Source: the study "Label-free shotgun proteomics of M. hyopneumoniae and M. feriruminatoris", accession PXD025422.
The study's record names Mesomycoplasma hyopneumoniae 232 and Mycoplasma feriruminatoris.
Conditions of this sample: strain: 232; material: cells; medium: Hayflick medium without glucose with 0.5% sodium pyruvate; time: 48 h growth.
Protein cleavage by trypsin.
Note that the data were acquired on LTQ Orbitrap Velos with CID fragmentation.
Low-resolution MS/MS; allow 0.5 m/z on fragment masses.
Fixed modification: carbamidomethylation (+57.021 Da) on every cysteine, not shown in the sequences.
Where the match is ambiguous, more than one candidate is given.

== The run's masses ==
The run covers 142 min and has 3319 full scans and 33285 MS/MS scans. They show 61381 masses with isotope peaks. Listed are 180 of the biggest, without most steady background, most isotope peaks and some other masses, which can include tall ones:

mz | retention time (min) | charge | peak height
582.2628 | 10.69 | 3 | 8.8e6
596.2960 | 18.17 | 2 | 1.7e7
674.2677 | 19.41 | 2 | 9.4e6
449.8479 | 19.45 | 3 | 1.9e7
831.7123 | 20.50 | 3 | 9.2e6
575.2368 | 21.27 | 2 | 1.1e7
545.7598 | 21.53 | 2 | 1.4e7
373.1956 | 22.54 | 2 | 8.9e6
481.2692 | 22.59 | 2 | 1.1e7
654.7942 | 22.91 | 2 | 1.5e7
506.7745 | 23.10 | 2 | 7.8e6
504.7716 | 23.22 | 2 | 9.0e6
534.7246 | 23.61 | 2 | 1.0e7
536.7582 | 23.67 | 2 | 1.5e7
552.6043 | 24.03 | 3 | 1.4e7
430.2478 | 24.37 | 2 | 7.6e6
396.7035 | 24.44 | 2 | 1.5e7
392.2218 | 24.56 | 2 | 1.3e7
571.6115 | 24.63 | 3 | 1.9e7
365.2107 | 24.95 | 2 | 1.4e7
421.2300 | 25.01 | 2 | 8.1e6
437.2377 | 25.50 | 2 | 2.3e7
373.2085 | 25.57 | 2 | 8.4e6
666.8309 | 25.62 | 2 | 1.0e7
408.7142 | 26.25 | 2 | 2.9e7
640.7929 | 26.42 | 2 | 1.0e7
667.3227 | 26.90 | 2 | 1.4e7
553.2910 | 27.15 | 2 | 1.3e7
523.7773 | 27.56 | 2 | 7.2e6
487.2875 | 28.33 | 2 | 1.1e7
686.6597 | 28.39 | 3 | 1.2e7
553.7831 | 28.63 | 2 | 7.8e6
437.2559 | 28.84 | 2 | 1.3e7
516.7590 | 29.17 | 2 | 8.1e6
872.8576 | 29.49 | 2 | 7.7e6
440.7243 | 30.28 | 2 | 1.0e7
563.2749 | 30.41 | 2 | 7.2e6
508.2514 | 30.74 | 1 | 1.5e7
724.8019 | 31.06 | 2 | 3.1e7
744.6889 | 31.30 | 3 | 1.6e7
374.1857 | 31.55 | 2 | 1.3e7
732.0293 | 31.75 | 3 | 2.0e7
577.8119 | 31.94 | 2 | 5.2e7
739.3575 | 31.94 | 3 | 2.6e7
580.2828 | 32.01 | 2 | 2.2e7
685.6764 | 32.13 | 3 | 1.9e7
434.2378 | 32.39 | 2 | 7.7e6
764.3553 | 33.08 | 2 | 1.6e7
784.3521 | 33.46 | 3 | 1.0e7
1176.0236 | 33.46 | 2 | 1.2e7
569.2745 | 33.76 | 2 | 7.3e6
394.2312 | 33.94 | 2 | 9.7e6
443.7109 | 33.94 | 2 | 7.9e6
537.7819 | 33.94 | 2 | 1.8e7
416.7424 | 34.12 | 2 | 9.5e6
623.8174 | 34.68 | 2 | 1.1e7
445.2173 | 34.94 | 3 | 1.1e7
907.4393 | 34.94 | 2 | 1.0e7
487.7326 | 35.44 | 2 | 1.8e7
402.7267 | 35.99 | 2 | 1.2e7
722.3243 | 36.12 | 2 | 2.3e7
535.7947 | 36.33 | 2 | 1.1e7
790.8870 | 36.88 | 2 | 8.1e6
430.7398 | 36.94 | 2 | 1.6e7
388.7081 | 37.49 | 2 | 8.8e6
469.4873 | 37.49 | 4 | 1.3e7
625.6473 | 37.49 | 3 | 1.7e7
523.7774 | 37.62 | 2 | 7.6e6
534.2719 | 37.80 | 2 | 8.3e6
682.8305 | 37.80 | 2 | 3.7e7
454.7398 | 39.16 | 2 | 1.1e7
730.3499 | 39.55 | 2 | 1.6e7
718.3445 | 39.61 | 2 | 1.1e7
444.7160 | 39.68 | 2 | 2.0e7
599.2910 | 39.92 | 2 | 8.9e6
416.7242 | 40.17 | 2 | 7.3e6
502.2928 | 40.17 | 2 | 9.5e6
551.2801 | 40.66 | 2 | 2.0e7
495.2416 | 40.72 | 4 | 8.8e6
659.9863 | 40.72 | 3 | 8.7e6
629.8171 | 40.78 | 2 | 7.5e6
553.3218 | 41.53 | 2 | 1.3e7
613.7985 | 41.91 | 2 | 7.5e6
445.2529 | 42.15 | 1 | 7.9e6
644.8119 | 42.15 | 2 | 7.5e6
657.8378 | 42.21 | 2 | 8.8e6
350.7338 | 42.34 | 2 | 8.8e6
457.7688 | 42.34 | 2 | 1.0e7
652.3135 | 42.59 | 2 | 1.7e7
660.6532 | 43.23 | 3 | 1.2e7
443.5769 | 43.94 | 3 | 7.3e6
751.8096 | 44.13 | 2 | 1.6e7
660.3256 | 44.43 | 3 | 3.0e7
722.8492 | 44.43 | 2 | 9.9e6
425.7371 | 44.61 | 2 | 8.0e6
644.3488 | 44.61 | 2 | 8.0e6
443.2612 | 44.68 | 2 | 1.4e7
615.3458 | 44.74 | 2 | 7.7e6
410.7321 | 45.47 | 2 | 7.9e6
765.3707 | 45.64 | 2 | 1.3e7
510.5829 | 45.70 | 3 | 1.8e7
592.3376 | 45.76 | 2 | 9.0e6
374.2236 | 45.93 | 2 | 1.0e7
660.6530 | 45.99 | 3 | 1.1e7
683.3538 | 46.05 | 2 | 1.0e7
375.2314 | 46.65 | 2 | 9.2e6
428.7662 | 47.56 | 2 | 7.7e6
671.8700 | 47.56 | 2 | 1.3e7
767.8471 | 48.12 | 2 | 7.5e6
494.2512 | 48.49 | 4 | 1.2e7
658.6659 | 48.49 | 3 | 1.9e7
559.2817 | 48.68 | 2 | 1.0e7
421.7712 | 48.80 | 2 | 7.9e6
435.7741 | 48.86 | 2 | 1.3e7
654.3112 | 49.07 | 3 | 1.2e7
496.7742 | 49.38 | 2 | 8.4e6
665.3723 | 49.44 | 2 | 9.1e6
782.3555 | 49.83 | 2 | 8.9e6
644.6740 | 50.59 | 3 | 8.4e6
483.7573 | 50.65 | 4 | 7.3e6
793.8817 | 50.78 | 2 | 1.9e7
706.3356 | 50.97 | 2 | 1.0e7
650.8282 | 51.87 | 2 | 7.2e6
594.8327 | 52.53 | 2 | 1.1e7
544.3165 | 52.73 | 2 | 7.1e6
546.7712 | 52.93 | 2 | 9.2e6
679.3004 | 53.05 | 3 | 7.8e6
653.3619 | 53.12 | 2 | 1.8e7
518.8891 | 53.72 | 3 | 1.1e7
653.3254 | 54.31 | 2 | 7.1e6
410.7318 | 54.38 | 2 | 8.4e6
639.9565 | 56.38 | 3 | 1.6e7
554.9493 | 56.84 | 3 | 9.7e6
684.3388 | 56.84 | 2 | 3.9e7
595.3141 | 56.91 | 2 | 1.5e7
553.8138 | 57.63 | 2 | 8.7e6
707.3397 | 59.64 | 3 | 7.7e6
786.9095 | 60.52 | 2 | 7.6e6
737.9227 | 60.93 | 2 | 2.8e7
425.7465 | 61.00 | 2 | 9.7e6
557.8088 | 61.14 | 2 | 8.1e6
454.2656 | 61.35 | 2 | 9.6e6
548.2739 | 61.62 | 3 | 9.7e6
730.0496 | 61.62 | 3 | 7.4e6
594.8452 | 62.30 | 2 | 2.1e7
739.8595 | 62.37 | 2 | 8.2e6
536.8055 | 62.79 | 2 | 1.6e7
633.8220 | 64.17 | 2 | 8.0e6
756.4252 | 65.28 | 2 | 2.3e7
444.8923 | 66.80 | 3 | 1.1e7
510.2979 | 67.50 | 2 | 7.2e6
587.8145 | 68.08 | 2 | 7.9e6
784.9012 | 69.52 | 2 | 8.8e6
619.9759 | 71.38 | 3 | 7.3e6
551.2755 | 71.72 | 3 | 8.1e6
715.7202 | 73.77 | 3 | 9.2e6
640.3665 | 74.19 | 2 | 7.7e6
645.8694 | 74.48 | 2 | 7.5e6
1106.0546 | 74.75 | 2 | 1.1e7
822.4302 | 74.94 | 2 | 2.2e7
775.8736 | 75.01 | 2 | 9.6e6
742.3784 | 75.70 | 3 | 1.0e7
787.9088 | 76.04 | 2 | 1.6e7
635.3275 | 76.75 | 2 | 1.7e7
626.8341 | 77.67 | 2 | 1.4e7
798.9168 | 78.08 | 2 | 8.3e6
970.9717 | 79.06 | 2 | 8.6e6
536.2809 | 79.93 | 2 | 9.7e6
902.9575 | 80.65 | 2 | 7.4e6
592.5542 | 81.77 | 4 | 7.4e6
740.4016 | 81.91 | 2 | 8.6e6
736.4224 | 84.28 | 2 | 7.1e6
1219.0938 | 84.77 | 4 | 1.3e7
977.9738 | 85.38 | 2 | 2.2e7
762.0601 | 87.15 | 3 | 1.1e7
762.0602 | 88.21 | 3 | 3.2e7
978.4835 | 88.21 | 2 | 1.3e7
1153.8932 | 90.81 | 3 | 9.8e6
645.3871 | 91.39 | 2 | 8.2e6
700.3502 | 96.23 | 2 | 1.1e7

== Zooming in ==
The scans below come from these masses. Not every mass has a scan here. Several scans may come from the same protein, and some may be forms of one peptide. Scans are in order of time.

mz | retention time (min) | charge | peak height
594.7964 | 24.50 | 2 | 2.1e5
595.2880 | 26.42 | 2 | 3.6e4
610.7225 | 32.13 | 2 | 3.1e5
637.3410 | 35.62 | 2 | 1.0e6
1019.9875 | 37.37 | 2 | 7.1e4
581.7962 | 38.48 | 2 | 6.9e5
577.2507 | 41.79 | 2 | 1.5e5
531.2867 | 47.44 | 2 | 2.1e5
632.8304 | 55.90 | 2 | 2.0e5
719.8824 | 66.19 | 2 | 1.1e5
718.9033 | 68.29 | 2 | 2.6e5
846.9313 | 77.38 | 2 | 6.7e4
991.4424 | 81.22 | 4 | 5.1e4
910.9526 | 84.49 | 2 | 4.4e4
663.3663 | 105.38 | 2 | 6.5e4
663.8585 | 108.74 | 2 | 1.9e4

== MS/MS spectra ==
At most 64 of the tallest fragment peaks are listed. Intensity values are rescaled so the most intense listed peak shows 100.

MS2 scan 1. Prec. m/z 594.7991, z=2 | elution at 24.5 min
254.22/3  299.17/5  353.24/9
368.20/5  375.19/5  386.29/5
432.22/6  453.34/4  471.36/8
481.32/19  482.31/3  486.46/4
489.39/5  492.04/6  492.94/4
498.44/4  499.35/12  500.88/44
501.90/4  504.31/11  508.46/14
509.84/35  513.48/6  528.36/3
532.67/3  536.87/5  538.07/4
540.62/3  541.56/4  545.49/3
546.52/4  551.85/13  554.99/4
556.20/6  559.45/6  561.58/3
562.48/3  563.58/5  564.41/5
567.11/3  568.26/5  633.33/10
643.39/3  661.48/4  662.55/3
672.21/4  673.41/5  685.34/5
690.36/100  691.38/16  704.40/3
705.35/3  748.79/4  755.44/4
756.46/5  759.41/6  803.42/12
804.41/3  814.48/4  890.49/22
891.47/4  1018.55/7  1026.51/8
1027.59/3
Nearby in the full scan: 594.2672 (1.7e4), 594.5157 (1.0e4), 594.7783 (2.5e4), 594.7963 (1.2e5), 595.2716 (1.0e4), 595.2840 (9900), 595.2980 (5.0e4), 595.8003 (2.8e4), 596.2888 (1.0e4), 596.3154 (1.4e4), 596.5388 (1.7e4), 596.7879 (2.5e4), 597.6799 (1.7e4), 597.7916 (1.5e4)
Explained peaks: 375.19 (y3); 504.31 (y4); 633.33 (y5); 690.36 (y6); 803.42 (y7); 890.49 (y8); 1018.55 (y9); 509.84 (y9^2+); 299.17 (b3); 386.29 (b4); 499.35 (b5); 685.34 (b7); 814.48 (b8); 673.41 (y6-NH3); 500.88 (y9-H2O^2+); 368.20 (b4-H2O); 481.32 (b5-H2O); 471.36 (a5); 528.36 (a6); 691.38 (y6 M+1); 804.41 (y7 M+1); 891.47 (y8 M+1)
Plausible peptides: {"AVQSLGEENNK": "99%"}

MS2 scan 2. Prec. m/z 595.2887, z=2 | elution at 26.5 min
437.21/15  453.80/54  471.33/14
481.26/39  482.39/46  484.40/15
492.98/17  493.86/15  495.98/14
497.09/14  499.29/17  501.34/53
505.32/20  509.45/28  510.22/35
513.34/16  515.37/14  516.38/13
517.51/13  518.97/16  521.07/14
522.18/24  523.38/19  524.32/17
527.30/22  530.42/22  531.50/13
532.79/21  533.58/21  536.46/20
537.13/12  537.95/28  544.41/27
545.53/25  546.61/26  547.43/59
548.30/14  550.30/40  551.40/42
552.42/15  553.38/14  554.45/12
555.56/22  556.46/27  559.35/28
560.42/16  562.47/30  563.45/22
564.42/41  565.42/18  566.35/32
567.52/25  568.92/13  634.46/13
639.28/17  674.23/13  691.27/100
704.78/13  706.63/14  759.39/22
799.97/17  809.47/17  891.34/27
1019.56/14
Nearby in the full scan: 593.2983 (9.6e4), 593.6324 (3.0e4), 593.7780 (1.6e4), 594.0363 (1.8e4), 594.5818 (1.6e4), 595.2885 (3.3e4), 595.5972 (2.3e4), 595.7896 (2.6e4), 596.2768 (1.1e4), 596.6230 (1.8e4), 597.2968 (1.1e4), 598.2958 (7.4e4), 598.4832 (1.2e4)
Explained peaks: 505.32 (y4); 691.27 (y6); 891.34 (y8); 1019.56 (y9); 510.22 (y9^2+); 499.29 (b5); 481.26 (b5-H2O)
Plausible peptides: {"AVQSLGEENN(+0.98)K": "60%", "AVQSLGEEN(+0.98)NK": "35%"}
The site of the modification is ambiguous.

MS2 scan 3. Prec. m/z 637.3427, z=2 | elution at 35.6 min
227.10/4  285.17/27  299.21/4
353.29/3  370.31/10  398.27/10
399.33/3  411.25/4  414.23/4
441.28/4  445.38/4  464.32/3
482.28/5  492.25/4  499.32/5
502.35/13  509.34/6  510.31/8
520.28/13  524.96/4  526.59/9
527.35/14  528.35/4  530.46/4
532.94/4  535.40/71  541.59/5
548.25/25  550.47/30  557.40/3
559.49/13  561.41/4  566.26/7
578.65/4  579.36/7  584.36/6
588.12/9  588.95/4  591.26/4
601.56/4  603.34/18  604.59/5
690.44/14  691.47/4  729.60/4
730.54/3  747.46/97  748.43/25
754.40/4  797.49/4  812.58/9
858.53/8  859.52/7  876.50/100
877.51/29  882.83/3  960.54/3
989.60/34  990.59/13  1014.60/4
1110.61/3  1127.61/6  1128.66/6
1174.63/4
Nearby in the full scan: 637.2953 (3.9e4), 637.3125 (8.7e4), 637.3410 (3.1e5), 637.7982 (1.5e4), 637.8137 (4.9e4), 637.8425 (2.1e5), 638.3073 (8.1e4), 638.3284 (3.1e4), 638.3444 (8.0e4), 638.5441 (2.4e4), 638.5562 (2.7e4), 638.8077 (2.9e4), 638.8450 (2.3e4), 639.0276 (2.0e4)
Explained peaks: 445.38 (y4); 502.35 (y5); 603.34 (y6); 690.44 (y7); 747.46 (y8); 876.50 (y9); 989.60 (y10); 559.49 (y11^2+); 1174.63 (y12); 588.12 (y12^2+); 285.17 (b3); 398.27 (b4); 527.35 (b5); 584.36 (b6); 1014.60 (b11); 1127.61 (b12); 858.53 (y9-H2O); 550.47 (y11-H2O^2+); 509.34 (b5-H2O); 510.31 (b5-NH3); 566.26 (b6-H2O); 754.40 (b8-H2O); 1110.61 (b12-NH3); 370.31 (a4); 499.32 (a5); 399.33 (b4 M+1); 528.35 (b5 M+1); 691.47 (y7 M+1); 748.43 (y8 M+1); 877.51 (y9 M+1); 990.59 (y10 M+1)
Plausible peptides: {"VGQIEGSTGNAIK": "99%"}

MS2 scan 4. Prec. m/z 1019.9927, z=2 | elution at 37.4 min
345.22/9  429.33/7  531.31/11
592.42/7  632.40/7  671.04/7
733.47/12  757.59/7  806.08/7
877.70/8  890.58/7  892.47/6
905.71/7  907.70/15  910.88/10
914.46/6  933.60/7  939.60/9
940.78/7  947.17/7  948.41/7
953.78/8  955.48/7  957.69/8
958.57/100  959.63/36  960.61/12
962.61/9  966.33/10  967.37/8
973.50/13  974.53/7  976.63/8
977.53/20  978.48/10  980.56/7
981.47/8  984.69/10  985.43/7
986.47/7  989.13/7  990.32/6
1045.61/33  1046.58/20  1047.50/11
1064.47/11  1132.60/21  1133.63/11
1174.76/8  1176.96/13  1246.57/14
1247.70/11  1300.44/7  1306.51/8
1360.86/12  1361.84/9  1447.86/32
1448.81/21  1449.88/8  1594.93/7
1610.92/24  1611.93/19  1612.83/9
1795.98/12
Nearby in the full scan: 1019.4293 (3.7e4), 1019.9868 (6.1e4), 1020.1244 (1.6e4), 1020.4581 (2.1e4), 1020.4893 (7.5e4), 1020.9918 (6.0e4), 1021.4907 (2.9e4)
Explained peaks: 345.22 (y3); 531.31 (y5); 632.40 (y6); 733.47 (y7); 958.57 (y9); 1045.61 (y10); 1132.60 (y11); 1246.57 (y12); 1360.86 (y13); 1447.86 (y14); 1610.92 (y15); 806.08 (y15^2+); 429.33 (b4); 592.42 (b5); 907.70 (b8); 1306.51 (b12); 1795.98 (b17); 890.58 (b8-NH3); 977.53 (b9-NH3); 1064.47 (b10-NH3); 976.63 (y18^2+ or b9-H2O); 959.63 (y9 M+1); 978.48 (b9-NH3 M+1); 1046.58 (y10 M+1); 1133.63 (y11 M+1); 1247.70 (y12 M+1); 1361.84 (y13 M+1); 1448.81 (y14 M+1); 1611.93 (y15 M+1)
Plausible peptides: {"SNQVYSNNSSPQTTSVTPK": "99%"}

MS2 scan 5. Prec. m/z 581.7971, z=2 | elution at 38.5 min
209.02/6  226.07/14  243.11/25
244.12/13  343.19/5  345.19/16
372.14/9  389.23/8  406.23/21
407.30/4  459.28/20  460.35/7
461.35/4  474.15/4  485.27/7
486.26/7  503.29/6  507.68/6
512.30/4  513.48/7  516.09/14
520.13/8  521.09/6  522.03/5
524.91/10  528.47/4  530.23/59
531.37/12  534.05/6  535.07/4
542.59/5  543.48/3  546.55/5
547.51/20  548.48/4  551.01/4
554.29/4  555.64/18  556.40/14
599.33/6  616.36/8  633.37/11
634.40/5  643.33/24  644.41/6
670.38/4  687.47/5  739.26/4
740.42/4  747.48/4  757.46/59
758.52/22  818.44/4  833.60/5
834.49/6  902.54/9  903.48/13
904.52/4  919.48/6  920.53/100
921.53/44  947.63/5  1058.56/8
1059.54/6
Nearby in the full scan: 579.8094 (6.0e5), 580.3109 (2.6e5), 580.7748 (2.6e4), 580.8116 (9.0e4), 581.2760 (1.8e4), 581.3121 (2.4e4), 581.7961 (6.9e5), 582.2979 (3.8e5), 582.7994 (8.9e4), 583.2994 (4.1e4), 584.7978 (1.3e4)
Explained peaks: 244.12 (y2); 345.19 (y3); 459.28 (y4); 530.23 (y5); 643.33 (y6); 757.46 (y7); 920.53 (y8); 524.91 (y9^2+); 243.11 (b2); 406.23 (b3); 520.13 (b4); 633.37 (b5); 818.44 (b7); 919.48 (b8); 512.30 (y5-H2O); 740.42 (y7-NH3); 903.48 (y8-NH3); 226.07 (b2-NH3); 389.23 (b3-NH3); 503.29 (b4-NH3); 616.36 (b5-NH3); 902.54 (y8-H2O or b8-NH3); 407.30 (b3 M+1); 460.35 (y4 M+1); 531.37 (y5 M+1); 634.40 (b5 M+1); 644.41 (y6 M+1); 758.52 (y7 M+1); 904.52 (y8-NH3 M+1); 921.53 (y8 M+1)
Plausible peptides: {"NQYNLANTPK": "99%"}

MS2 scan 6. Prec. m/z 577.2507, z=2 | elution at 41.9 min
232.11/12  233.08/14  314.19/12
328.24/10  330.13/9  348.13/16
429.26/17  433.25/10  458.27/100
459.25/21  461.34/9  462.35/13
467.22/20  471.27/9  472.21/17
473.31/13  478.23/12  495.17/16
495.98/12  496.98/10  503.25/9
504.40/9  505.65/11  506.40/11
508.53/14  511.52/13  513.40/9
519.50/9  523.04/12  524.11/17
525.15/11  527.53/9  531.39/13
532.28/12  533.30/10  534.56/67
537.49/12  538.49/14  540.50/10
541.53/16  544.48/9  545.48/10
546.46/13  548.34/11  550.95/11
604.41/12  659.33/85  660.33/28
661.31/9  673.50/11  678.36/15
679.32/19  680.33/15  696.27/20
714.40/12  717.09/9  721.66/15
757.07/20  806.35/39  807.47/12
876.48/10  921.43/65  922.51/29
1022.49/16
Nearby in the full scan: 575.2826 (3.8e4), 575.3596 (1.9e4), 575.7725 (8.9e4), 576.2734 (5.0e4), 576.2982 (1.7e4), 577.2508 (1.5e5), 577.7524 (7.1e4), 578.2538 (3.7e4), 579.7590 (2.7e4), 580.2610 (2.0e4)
Explained peaks: 232.11 (y2); 458.27 (y4); 659.33 (y6); 806.35 (y7); 921.43 (y8); 461.34 (y8^2+); 1022.49 (y9); 233.08 (b2); 348.13 (b3); 495.17 (b4); 696.27 (b6); 330.13 (b3-H2O); 678.36 (b6-H2O); 467.22 (a4); 459.25 (y4 M+1); 660.33 (y6 M+1); 807.47 (y7 M+1); 922.51 (y8 M+1)
Plausible peptides: {"MTDFSNPEGR": "99%"}

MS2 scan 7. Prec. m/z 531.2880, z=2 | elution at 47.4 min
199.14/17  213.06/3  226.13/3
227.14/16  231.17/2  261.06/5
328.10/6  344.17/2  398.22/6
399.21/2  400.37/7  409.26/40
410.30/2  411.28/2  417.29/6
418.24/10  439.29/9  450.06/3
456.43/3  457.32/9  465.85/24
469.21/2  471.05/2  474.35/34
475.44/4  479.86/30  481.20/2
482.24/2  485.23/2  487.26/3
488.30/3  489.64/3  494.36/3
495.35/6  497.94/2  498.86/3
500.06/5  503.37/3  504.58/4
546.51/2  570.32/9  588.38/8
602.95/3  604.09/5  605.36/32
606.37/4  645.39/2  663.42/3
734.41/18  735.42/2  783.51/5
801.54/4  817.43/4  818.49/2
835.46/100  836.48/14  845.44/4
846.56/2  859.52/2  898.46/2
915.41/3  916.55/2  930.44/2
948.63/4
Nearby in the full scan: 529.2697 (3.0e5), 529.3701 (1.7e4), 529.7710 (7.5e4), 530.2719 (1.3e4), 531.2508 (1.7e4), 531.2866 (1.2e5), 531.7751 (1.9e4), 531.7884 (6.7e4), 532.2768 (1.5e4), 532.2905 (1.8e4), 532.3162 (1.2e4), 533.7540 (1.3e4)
Explained peaks: 417.29 (y4); 474.35 (y5); 605.36 (y6); 734.41 (y7); 835.46 (y8); 418.24 (y8^2+); 948.63 (y9); 227.14 (b2); 457.32 (b4); 645.39 (b6); 801.54 (b8); 915.41 (b9); 817.43 (y8-H2O); 409.26 (y8-H2O^2+); 930.44 (y9-H2O); 465.85 (y9-H2O^2+); 439.29 (b4-H2O); 570.32 (b5-H2O); 783.51 (b8-H2O); 898.46 (b9-NH3); 199.14 (a2); 475.44 (y5 M+1); 606.37 (y6 M+1); 735.42 (y7 M+1); 836.48 (y8 M+1); 916.55 (b9 M+1)
Plausible peptides: {"LLTEMGGVNK": "99%"}

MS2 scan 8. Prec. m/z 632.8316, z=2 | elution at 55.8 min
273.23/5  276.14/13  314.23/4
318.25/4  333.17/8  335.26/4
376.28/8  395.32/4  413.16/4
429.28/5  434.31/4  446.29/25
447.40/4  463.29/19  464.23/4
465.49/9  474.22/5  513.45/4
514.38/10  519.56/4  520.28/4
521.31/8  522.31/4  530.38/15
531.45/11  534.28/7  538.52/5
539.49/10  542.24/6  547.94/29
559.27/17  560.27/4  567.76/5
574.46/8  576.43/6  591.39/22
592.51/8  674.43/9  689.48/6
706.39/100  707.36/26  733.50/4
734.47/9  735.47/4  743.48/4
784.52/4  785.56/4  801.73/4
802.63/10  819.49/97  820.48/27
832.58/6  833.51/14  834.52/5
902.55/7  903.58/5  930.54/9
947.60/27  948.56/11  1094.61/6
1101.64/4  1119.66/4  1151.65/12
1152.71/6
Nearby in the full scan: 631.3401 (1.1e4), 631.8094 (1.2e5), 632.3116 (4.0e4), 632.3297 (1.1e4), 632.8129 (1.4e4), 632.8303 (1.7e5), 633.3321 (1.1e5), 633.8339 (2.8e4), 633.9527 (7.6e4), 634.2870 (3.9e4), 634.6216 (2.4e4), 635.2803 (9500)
Explained peaks: 376.28 (y3); 463.29 (y4); 591.39 (y5); 706.39 (y6); 819.49 (y7); 947.60 (y8); 1094.61 (y9); 547.94 (y9^2+); 1151.65 (y10); 576.43 (y10^2+); 318.25 (b3); 446.29 (b4); 559.27 (b5); 674.43 (b6); 930.54 (y8-NH3); 465.49 (y8-H2O^2+); 429.28 (b4-NH3); 784.52 (b7-H2O); 1101.64 (b10-NH3); 447.40 (b4 M+1); 464.23 (y4 M+1); 560.27 (b5 M+1); 592.51 (y5 M+1); 707.36 (y6 M+1); 820.48 (y7 M+1); 948.56 (y8 M+1); 1152.71 (y10 M+1)
Plausible peptides: {"IGFQIDQSTQK": "99%"}

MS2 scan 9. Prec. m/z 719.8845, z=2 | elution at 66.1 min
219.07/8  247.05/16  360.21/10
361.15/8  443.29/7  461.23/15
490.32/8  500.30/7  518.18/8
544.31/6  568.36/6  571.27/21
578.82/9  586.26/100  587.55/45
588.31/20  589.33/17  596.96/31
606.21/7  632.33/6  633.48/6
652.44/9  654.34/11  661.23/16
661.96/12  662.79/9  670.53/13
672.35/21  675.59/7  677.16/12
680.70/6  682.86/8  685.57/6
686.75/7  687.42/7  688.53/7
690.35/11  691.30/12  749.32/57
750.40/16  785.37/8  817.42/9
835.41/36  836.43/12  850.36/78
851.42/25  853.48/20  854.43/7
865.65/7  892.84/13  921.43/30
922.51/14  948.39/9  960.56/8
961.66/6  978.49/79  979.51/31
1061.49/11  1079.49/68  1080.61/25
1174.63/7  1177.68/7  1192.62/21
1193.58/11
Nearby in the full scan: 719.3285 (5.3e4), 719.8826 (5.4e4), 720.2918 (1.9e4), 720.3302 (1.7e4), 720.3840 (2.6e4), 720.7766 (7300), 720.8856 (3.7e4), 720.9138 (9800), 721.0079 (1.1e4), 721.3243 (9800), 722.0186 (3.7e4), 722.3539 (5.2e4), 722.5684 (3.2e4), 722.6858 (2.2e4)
Explained peaks: 361.15 (y3); 586.26 (y5); 749.32 (y6); 850.36 (y7); 921.43 (y8); 978.49 (y9); 1079.49 (y10); 1192.62 (y11); 596.96 (y11^2+); 670.53 (y12^2+); 247.05 (b2); 360.21 (b3); 461.23 (b4); 518.18 (b5); 690.35 (b7); 853.48 (b8); 1177.68 (b11); 568.36 (y5-H2O); 960.56 (y9-H2O); 1174.63 (y11-H2O); 443.29 (b4-H2O); 500.30 (b5-H2O); 571.27 (b6-H2O); 672.35 (b7-H2O); 835.41 (b8-H2O); 219.07 (a2); 490.32 (a5); 1061.49 (b10-NH3 or y10-H2O); 750.40 (y6 M+1); 836.43 (b8-H2O M+1); 851.42 (y7 M+1); 854.43 (b8 M+1); 922.51 (y8 M+1); 961.66 (y9-H2O M+1); 979.51 (y9 M+1); 1080.61 (y10 M+1); 1193.58 (y11 M+1)
Plausible peptides: {"VFLTGATYPQVDK": "99%"}

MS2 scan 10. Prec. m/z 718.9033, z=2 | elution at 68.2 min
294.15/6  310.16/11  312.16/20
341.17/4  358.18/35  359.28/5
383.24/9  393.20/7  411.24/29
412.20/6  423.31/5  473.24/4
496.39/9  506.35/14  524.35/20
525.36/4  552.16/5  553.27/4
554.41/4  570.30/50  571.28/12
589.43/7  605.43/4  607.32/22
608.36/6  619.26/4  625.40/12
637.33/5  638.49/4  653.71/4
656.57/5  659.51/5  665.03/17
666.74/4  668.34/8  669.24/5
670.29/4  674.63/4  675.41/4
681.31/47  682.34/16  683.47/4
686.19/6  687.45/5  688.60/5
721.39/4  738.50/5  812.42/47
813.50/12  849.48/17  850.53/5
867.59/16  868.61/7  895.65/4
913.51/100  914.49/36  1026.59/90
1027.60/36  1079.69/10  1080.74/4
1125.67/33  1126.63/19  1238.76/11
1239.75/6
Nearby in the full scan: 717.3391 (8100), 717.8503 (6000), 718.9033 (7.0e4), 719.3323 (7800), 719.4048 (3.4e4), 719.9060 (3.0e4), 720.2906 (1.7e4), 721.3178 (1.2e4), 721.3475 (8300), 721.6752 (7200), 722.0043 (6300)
Explained peaks: 358.18 (y3); 473.24 (y4); 570.30 (y5); 812.42 (y7); 913.51 (y8); 1026.59 (y9); 1125.67 (y10); 1238.76 (y11); 668.34 (y12^2+); 312.16 (b3); 411.24 (b4); 524.35 (b5); 625.40 (b6); 738.50 (b7); 867.59 (b8); 1079.69 (b10); 294.15 (b3-H2O); 393.20 (b4-H2O); 506.35 (b5-H2O); 607.32 (b6-H2O); 849.48 (b8-H2O); 383.24 (a4); 496.39 (a5); 359.28 (y3 M+1); 412.20 (b4 M+1); 525.36 (b5 M+1); 571.28 (y5 M+1); 608.36 (b6-H2O M+1); 813.50 (y7 M+1); 850.53 (b8-H2O M+1); 868.61 (b8 M+1); 914.49 (y8 M+1); 1027.60 (y9 M+1); 1080.74 (b10 M+1); 1126.63 (y10 M+1); 1239.75 (y11 M+1)
Plausible peptides: {"TPIVITIEPDPNK": "99%"}

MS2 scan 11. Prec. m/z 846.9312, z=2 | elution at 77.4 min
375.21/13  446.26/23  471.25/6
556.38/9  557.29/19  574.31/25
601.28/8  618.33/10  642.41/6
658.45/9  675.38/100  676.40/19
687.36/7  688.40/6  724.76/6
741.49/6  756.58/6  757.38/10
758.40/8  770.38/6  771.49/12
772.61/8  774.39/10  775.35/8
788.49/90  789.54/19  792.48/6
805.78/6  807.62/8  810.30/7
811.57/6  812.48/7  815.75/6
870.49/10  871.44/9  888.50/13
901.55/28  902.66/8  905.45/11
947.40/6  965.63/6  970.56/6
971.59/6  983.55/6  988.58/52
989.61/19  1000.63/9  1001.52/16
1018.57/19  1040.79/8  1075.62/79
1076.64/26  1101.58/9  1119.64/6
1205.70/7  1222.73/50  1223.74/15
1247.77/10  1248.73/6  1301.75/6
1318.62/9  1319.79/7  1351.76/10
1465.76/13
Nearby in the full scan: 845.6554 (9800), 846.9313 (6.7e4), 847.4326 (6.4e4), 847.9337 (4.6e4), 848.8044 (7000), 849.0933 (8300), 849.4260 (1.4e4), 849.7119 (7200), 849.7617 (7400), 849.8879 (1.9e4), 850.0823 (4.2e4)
Explained peaks: 375.21 (y3); 446.26 (y4); 574.31 (y5); 675.38 (y6); 788.49 (y7); 901.55 (y8); 988.58 (y9); 1075.62 (y10); 1222.73 (y11); 1351.76 (y12); 1465.76 (y13); 471.25 (b4); 618.33 (b5); 792.48 (b7); 905.45 (b8); 1018.57 (b9); 1119.64 (b10); 1247.77 (b11); 1318.62 (b12); 556.38 (y5-H2O); 557.29 (y5-NH3); 658.45 (y6-NH3); 770.38 (y7-H2O); 771.49 (y7-NH3); 970.56 (y9-H2O); 1205.70 (y11-NH3); 601.28 (b5-NH3); 687.36 (b6-H2O); 774.39 (b7-H2O); 888.50 (b8-NH3); 1000.63 (b9-H2O); 1001.52 (b9-NH3); 1101.58 (b10-H2O); 1301.75 (b12-NH3); 772.61 (y7-NH3 M+1); 789.54 (y7 M+1); 902.66 (y8 M+1); 989.61 (y9 M+1); 1076.64 (y10 M+1); 1223.74 (y11 M+1); 1248.73 (b11 M+1); 1319.79 (b12 M+1)
Plausible peptides: {"INNEFSSLLTQANNK": "99%"}

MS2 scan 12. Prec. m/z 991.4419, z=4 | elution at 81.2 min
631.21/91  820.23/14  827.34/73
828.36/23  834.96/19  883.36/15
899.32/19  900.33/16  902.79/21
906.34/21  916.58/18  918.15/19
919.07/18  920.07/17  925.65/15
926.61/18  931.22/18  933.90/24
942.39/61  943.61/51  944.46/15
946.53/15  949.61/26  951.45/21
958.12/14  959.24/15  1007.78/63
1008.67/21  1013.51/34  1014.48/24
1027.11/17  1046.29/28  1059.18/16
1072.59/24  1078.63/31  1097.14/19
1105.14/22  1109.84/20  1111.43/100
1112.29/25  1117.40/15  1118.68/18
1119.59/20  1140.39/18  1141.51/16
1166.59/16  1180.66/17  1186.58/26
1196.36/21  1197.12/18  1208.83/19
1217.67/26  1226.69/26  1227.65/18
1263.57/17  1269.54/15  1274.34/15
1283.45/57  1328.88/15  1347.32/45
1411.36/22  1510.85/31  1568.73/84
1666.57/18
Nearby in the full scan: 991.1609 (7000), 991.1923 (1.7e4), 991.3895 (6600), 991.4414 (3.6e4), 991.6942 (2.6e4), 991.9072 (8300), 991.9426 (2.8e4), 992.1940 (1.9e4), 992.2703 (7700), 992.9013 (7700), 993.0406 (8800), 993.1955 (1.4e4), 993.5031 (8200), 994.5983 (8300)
Explained peaks: 631.21 (y5); 827.34 (y7); 942.39 (y8); 1013.51 (y9); 1141.51 (y10); 1269.54 (y11); 1226.69 (b21^2+); 1283.45 (b22^2+); 1347.32 (b23^2+); 1411.36 (b24^2+); 1217.67 (b21-H2O^2+); 1510.85 (b26^2+ or y13); 828.36 (y7 M+1); 1014.48 (y9 M+1)
Plausible peptides: {"SSPSTPTSWYDHQTEMQSWSQIQQQADPVPEEEK via the M+1 peak": "30%", "SSPSTPTSWYDHQ(+0.98)TEMQSWSQIQQQADPVPEEEK": "20%", "SSPSTPTSWYDHQTEMQ(+0.98)SWSQIQQQADPVPEEEK": "15%", "SSPSTPTSWYDHQTEMQSWSQ(+0.98)IQQQADPVPEEEK": "10%"}

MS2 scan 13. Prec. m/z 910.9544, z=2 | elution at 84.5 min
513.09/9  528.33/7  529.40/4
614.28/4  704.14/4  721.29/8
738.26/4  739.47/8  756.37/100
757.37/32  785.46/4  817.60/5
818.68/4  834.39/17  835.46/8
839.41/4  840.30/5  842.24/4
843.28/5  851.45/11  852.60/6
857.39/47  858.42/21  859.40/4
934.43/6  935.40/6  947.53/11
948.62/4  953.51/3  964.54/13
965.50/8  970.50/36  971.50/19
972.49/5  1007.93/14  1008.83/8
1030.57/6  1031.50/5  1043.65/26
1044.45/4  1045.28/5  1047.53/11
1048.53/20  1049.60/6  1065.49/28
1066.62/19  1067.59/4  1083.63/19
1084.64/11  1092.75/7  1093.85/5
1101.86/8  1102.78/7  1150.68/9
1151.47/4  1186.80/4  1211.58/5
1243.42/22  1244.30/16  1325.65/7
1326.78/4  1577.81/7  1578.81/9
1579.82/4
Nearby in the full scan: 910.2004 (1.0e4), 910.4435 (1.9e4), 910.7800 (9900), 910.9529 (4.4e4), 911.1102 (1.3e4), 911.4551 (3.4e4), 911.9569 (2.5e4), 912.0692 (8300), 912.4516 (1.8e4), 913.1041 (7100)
Explained peaks: 756.37 (y6); 857.39 (y7); 970.50 (y8); 1083.63 (y9); 1211.58 (y10); 1325.65 (y11); 851.45 (b7); 964.54 (b8); 1065.49 (b9); 1577.81 (b13); 839.41 (y7-H2O); 840.30 (y7-NH3); 953.51 (y8-NH3); 721.29 (b6-NH3); 834.39 (b7-NH3); 947.53 (b8-NH3); 1047.53 (b9-H2O); 1048.53 (b9-NH3); 757.37 (y6 M+1); 835.46 (b7-NH3 M+1); 852.60 (b7 M+1); 858.42 (y7 M+1); 948.62 (b8-NH3 M+1); 965.50 (b8 M+1); 971.50 (y8 M+1); 1049.60 (b9-NH3 M+1); 1066.62 (b9 M+1); 1084.64 (y9 M+1); 1326.78 (y11 M+1); 1578.81 (b13 M+1)
Plausible peptides: {"GFYQNQILTPWNDPK": "99%"}

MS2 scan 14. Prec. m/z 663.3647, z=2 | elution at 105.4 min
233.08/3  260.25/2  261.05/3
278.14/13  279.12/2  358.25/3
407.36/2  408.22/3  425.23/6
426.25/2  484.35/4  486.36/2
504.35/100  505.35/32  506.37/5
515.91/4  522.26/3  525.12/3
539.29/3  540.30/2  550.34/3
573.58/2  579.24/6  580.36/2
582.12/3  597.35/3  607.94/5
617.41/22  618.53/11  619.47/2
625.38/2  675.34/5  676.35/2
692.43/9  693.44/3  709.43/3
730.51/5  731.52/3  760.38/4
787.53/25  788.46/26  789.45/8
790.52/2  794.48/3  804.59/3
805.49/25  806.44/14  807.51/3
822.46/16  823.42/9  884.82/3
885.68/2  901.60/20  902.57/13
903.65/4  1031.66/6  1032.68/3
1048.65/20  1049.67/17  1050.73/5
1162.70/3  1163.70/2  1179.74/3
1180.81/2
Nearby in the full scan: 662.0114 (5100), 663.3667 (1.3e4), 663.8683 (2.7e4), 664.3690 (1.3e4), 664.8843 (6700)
Explained peaks: 260.25 (y2); 407.36 (y3); 504.35 (y4); 617.41 (y5); 730.51 (y6); 787.53 (y7); 901.60 (y8); 1048.65 (y9); 278.14 (b2); 425.23 (b3); 539.29 (b4); 709.43 (b6); 822.46 (b7); 1179.74 (b10); 486.36 (y4-H2O); 1031.66 (y9-NH3); 261.05 (b2-NH3); 408.22 (b3-NH3); 522.26 (b4-NH3); 579.24 (b5-NH3); 692.43 (b6-NH3); 805.49 (b7-NH3); 794.48 (a7); 426.25 (b3 M+1); 505.35 (y4 M+1); 580.36 (b5-NH3 M+1); 618.53 (y5 M+1); 693.44 (b6-NH3 M+1); 731.52 (y6 M+1); 806.44 (b7-NH3 M+1); 823.42 (b7 M+1); 902.57 (y8 M+1); 1032.68 (y9-NH3 M+1); 1180.81 (b10 M+1)
Plausible peptides: {"YNFNGLIPFLK": "99%"}

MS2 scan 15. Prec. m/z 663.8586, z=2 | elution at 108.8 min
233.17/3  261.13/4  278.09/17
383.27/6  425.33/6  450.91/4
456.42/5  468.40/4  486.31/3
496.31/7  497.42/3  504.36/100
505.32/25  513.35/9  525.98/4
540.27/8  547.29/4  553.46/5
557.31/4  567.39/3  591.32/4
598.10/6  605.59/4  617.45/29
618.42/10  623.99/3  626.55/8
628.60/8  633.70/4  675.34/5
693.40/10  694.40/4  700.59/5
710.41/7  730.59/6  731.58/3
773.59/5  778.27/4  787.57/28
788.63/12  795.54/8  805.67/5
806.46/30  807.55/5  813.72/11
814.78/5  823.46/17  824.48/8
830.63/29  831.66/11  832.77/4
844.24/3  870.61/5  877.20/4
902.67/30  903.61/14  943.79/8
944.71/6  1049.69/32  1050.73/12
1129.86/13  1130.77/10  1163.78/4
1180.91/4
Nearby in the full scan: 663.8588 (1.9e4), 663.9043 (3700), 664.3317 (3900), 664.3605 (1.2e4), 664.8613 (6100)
Compared with scan 14, this peptide measures about 0.99 Da heavier. Recurring here: that scan's b2, b3, y4, y5, y6 and y7.
Explained peaks: 504.36 (y4); 617.45 (y5); 730.59 (y6); 787.57 (y7); 902.67 (y8); 1049.69 (y9); 278.09 (b2); 425.33 (b3); 540.27 (b4); 710.41 (b6); 823.46 (b7); 486.31 (y4-H2O); 261.13 (b2-NH3); 693.40 (b6-NH3); 806.46 (b7-NH3); 505.32 (y4 M+1); 618.42 (y5 M+1); 694.40 (b6-NH3 M+1); 731.58 (y6 M+1); 788.63 (y7 M+1); 807.55 (b7-NH3 M+1); 824.48 (b7 M+1); 903.61 (y8 M+1); 1050.73 (y9 M+1)
Plausible peptides: {"YNFN(+0.98)GLIPFLK": "99%"}

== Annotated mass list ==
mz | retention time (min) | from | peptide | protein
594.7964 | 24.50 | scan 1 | AVQSLGEENNK | mhp447
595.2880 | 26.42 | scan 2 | AVQSLGEENN(+0.98)K (site uncertain) | mhp447
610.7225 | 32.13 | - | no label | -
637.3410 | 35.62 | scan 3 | VGQIEGSTGNAIK | mhp447
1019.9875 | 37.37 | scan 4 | SNQVYSNNSSPQTTSVTPK | mhp447
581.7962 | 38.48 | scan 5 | NQYNLANTPK | mhp447
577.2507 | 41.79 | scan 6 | MTDFSNPEGR | mhp447
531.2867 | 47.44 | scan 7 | LLTEMGGVNK | mhp447
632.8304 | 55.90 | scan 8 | IGFQIDQSTQK | mhp447
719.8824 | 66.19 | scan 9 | VFLTGATYPQVDK | mhp447
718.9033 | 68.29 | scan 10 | TPIVITIEPDPNK | mhp447
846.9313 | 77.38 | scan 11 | INNEFSSLLTQANNK | mhp447
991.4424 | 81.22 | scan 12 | SSPSTPTSWYDHQTEMQSWSQIQQQADPVPEEEK via the M+1 peak (only a guess) | mhp447, if the peptide is right
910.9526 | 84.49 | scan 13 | GFYQNQILTPWNDPK | mhp447
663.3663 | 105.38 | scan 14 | YNFNGLIPFLK | mhp447
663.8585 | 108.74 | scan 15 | YNFN(+0.98)GLIPFLK | mhp447

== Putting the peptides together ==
- Scans 1, 2, 3, 4, 5, 6, 7, 8, 9, 10, 11, 13, 14 and 15: 12 peptides of DUF1410 domain-containing protein (mhp447, Q600K8, Mesomycoplasma hyopneumoniae). These scans cover residues 2911-2920, 2963-2975, 2991-3003, 3006-3016, 3220-3229, 3345-3354, 3366-3384, 3562-3572, 3586-3600, 3673-3683 and 3686-3713 of its 3969 residues. Scan 12 may belong here too.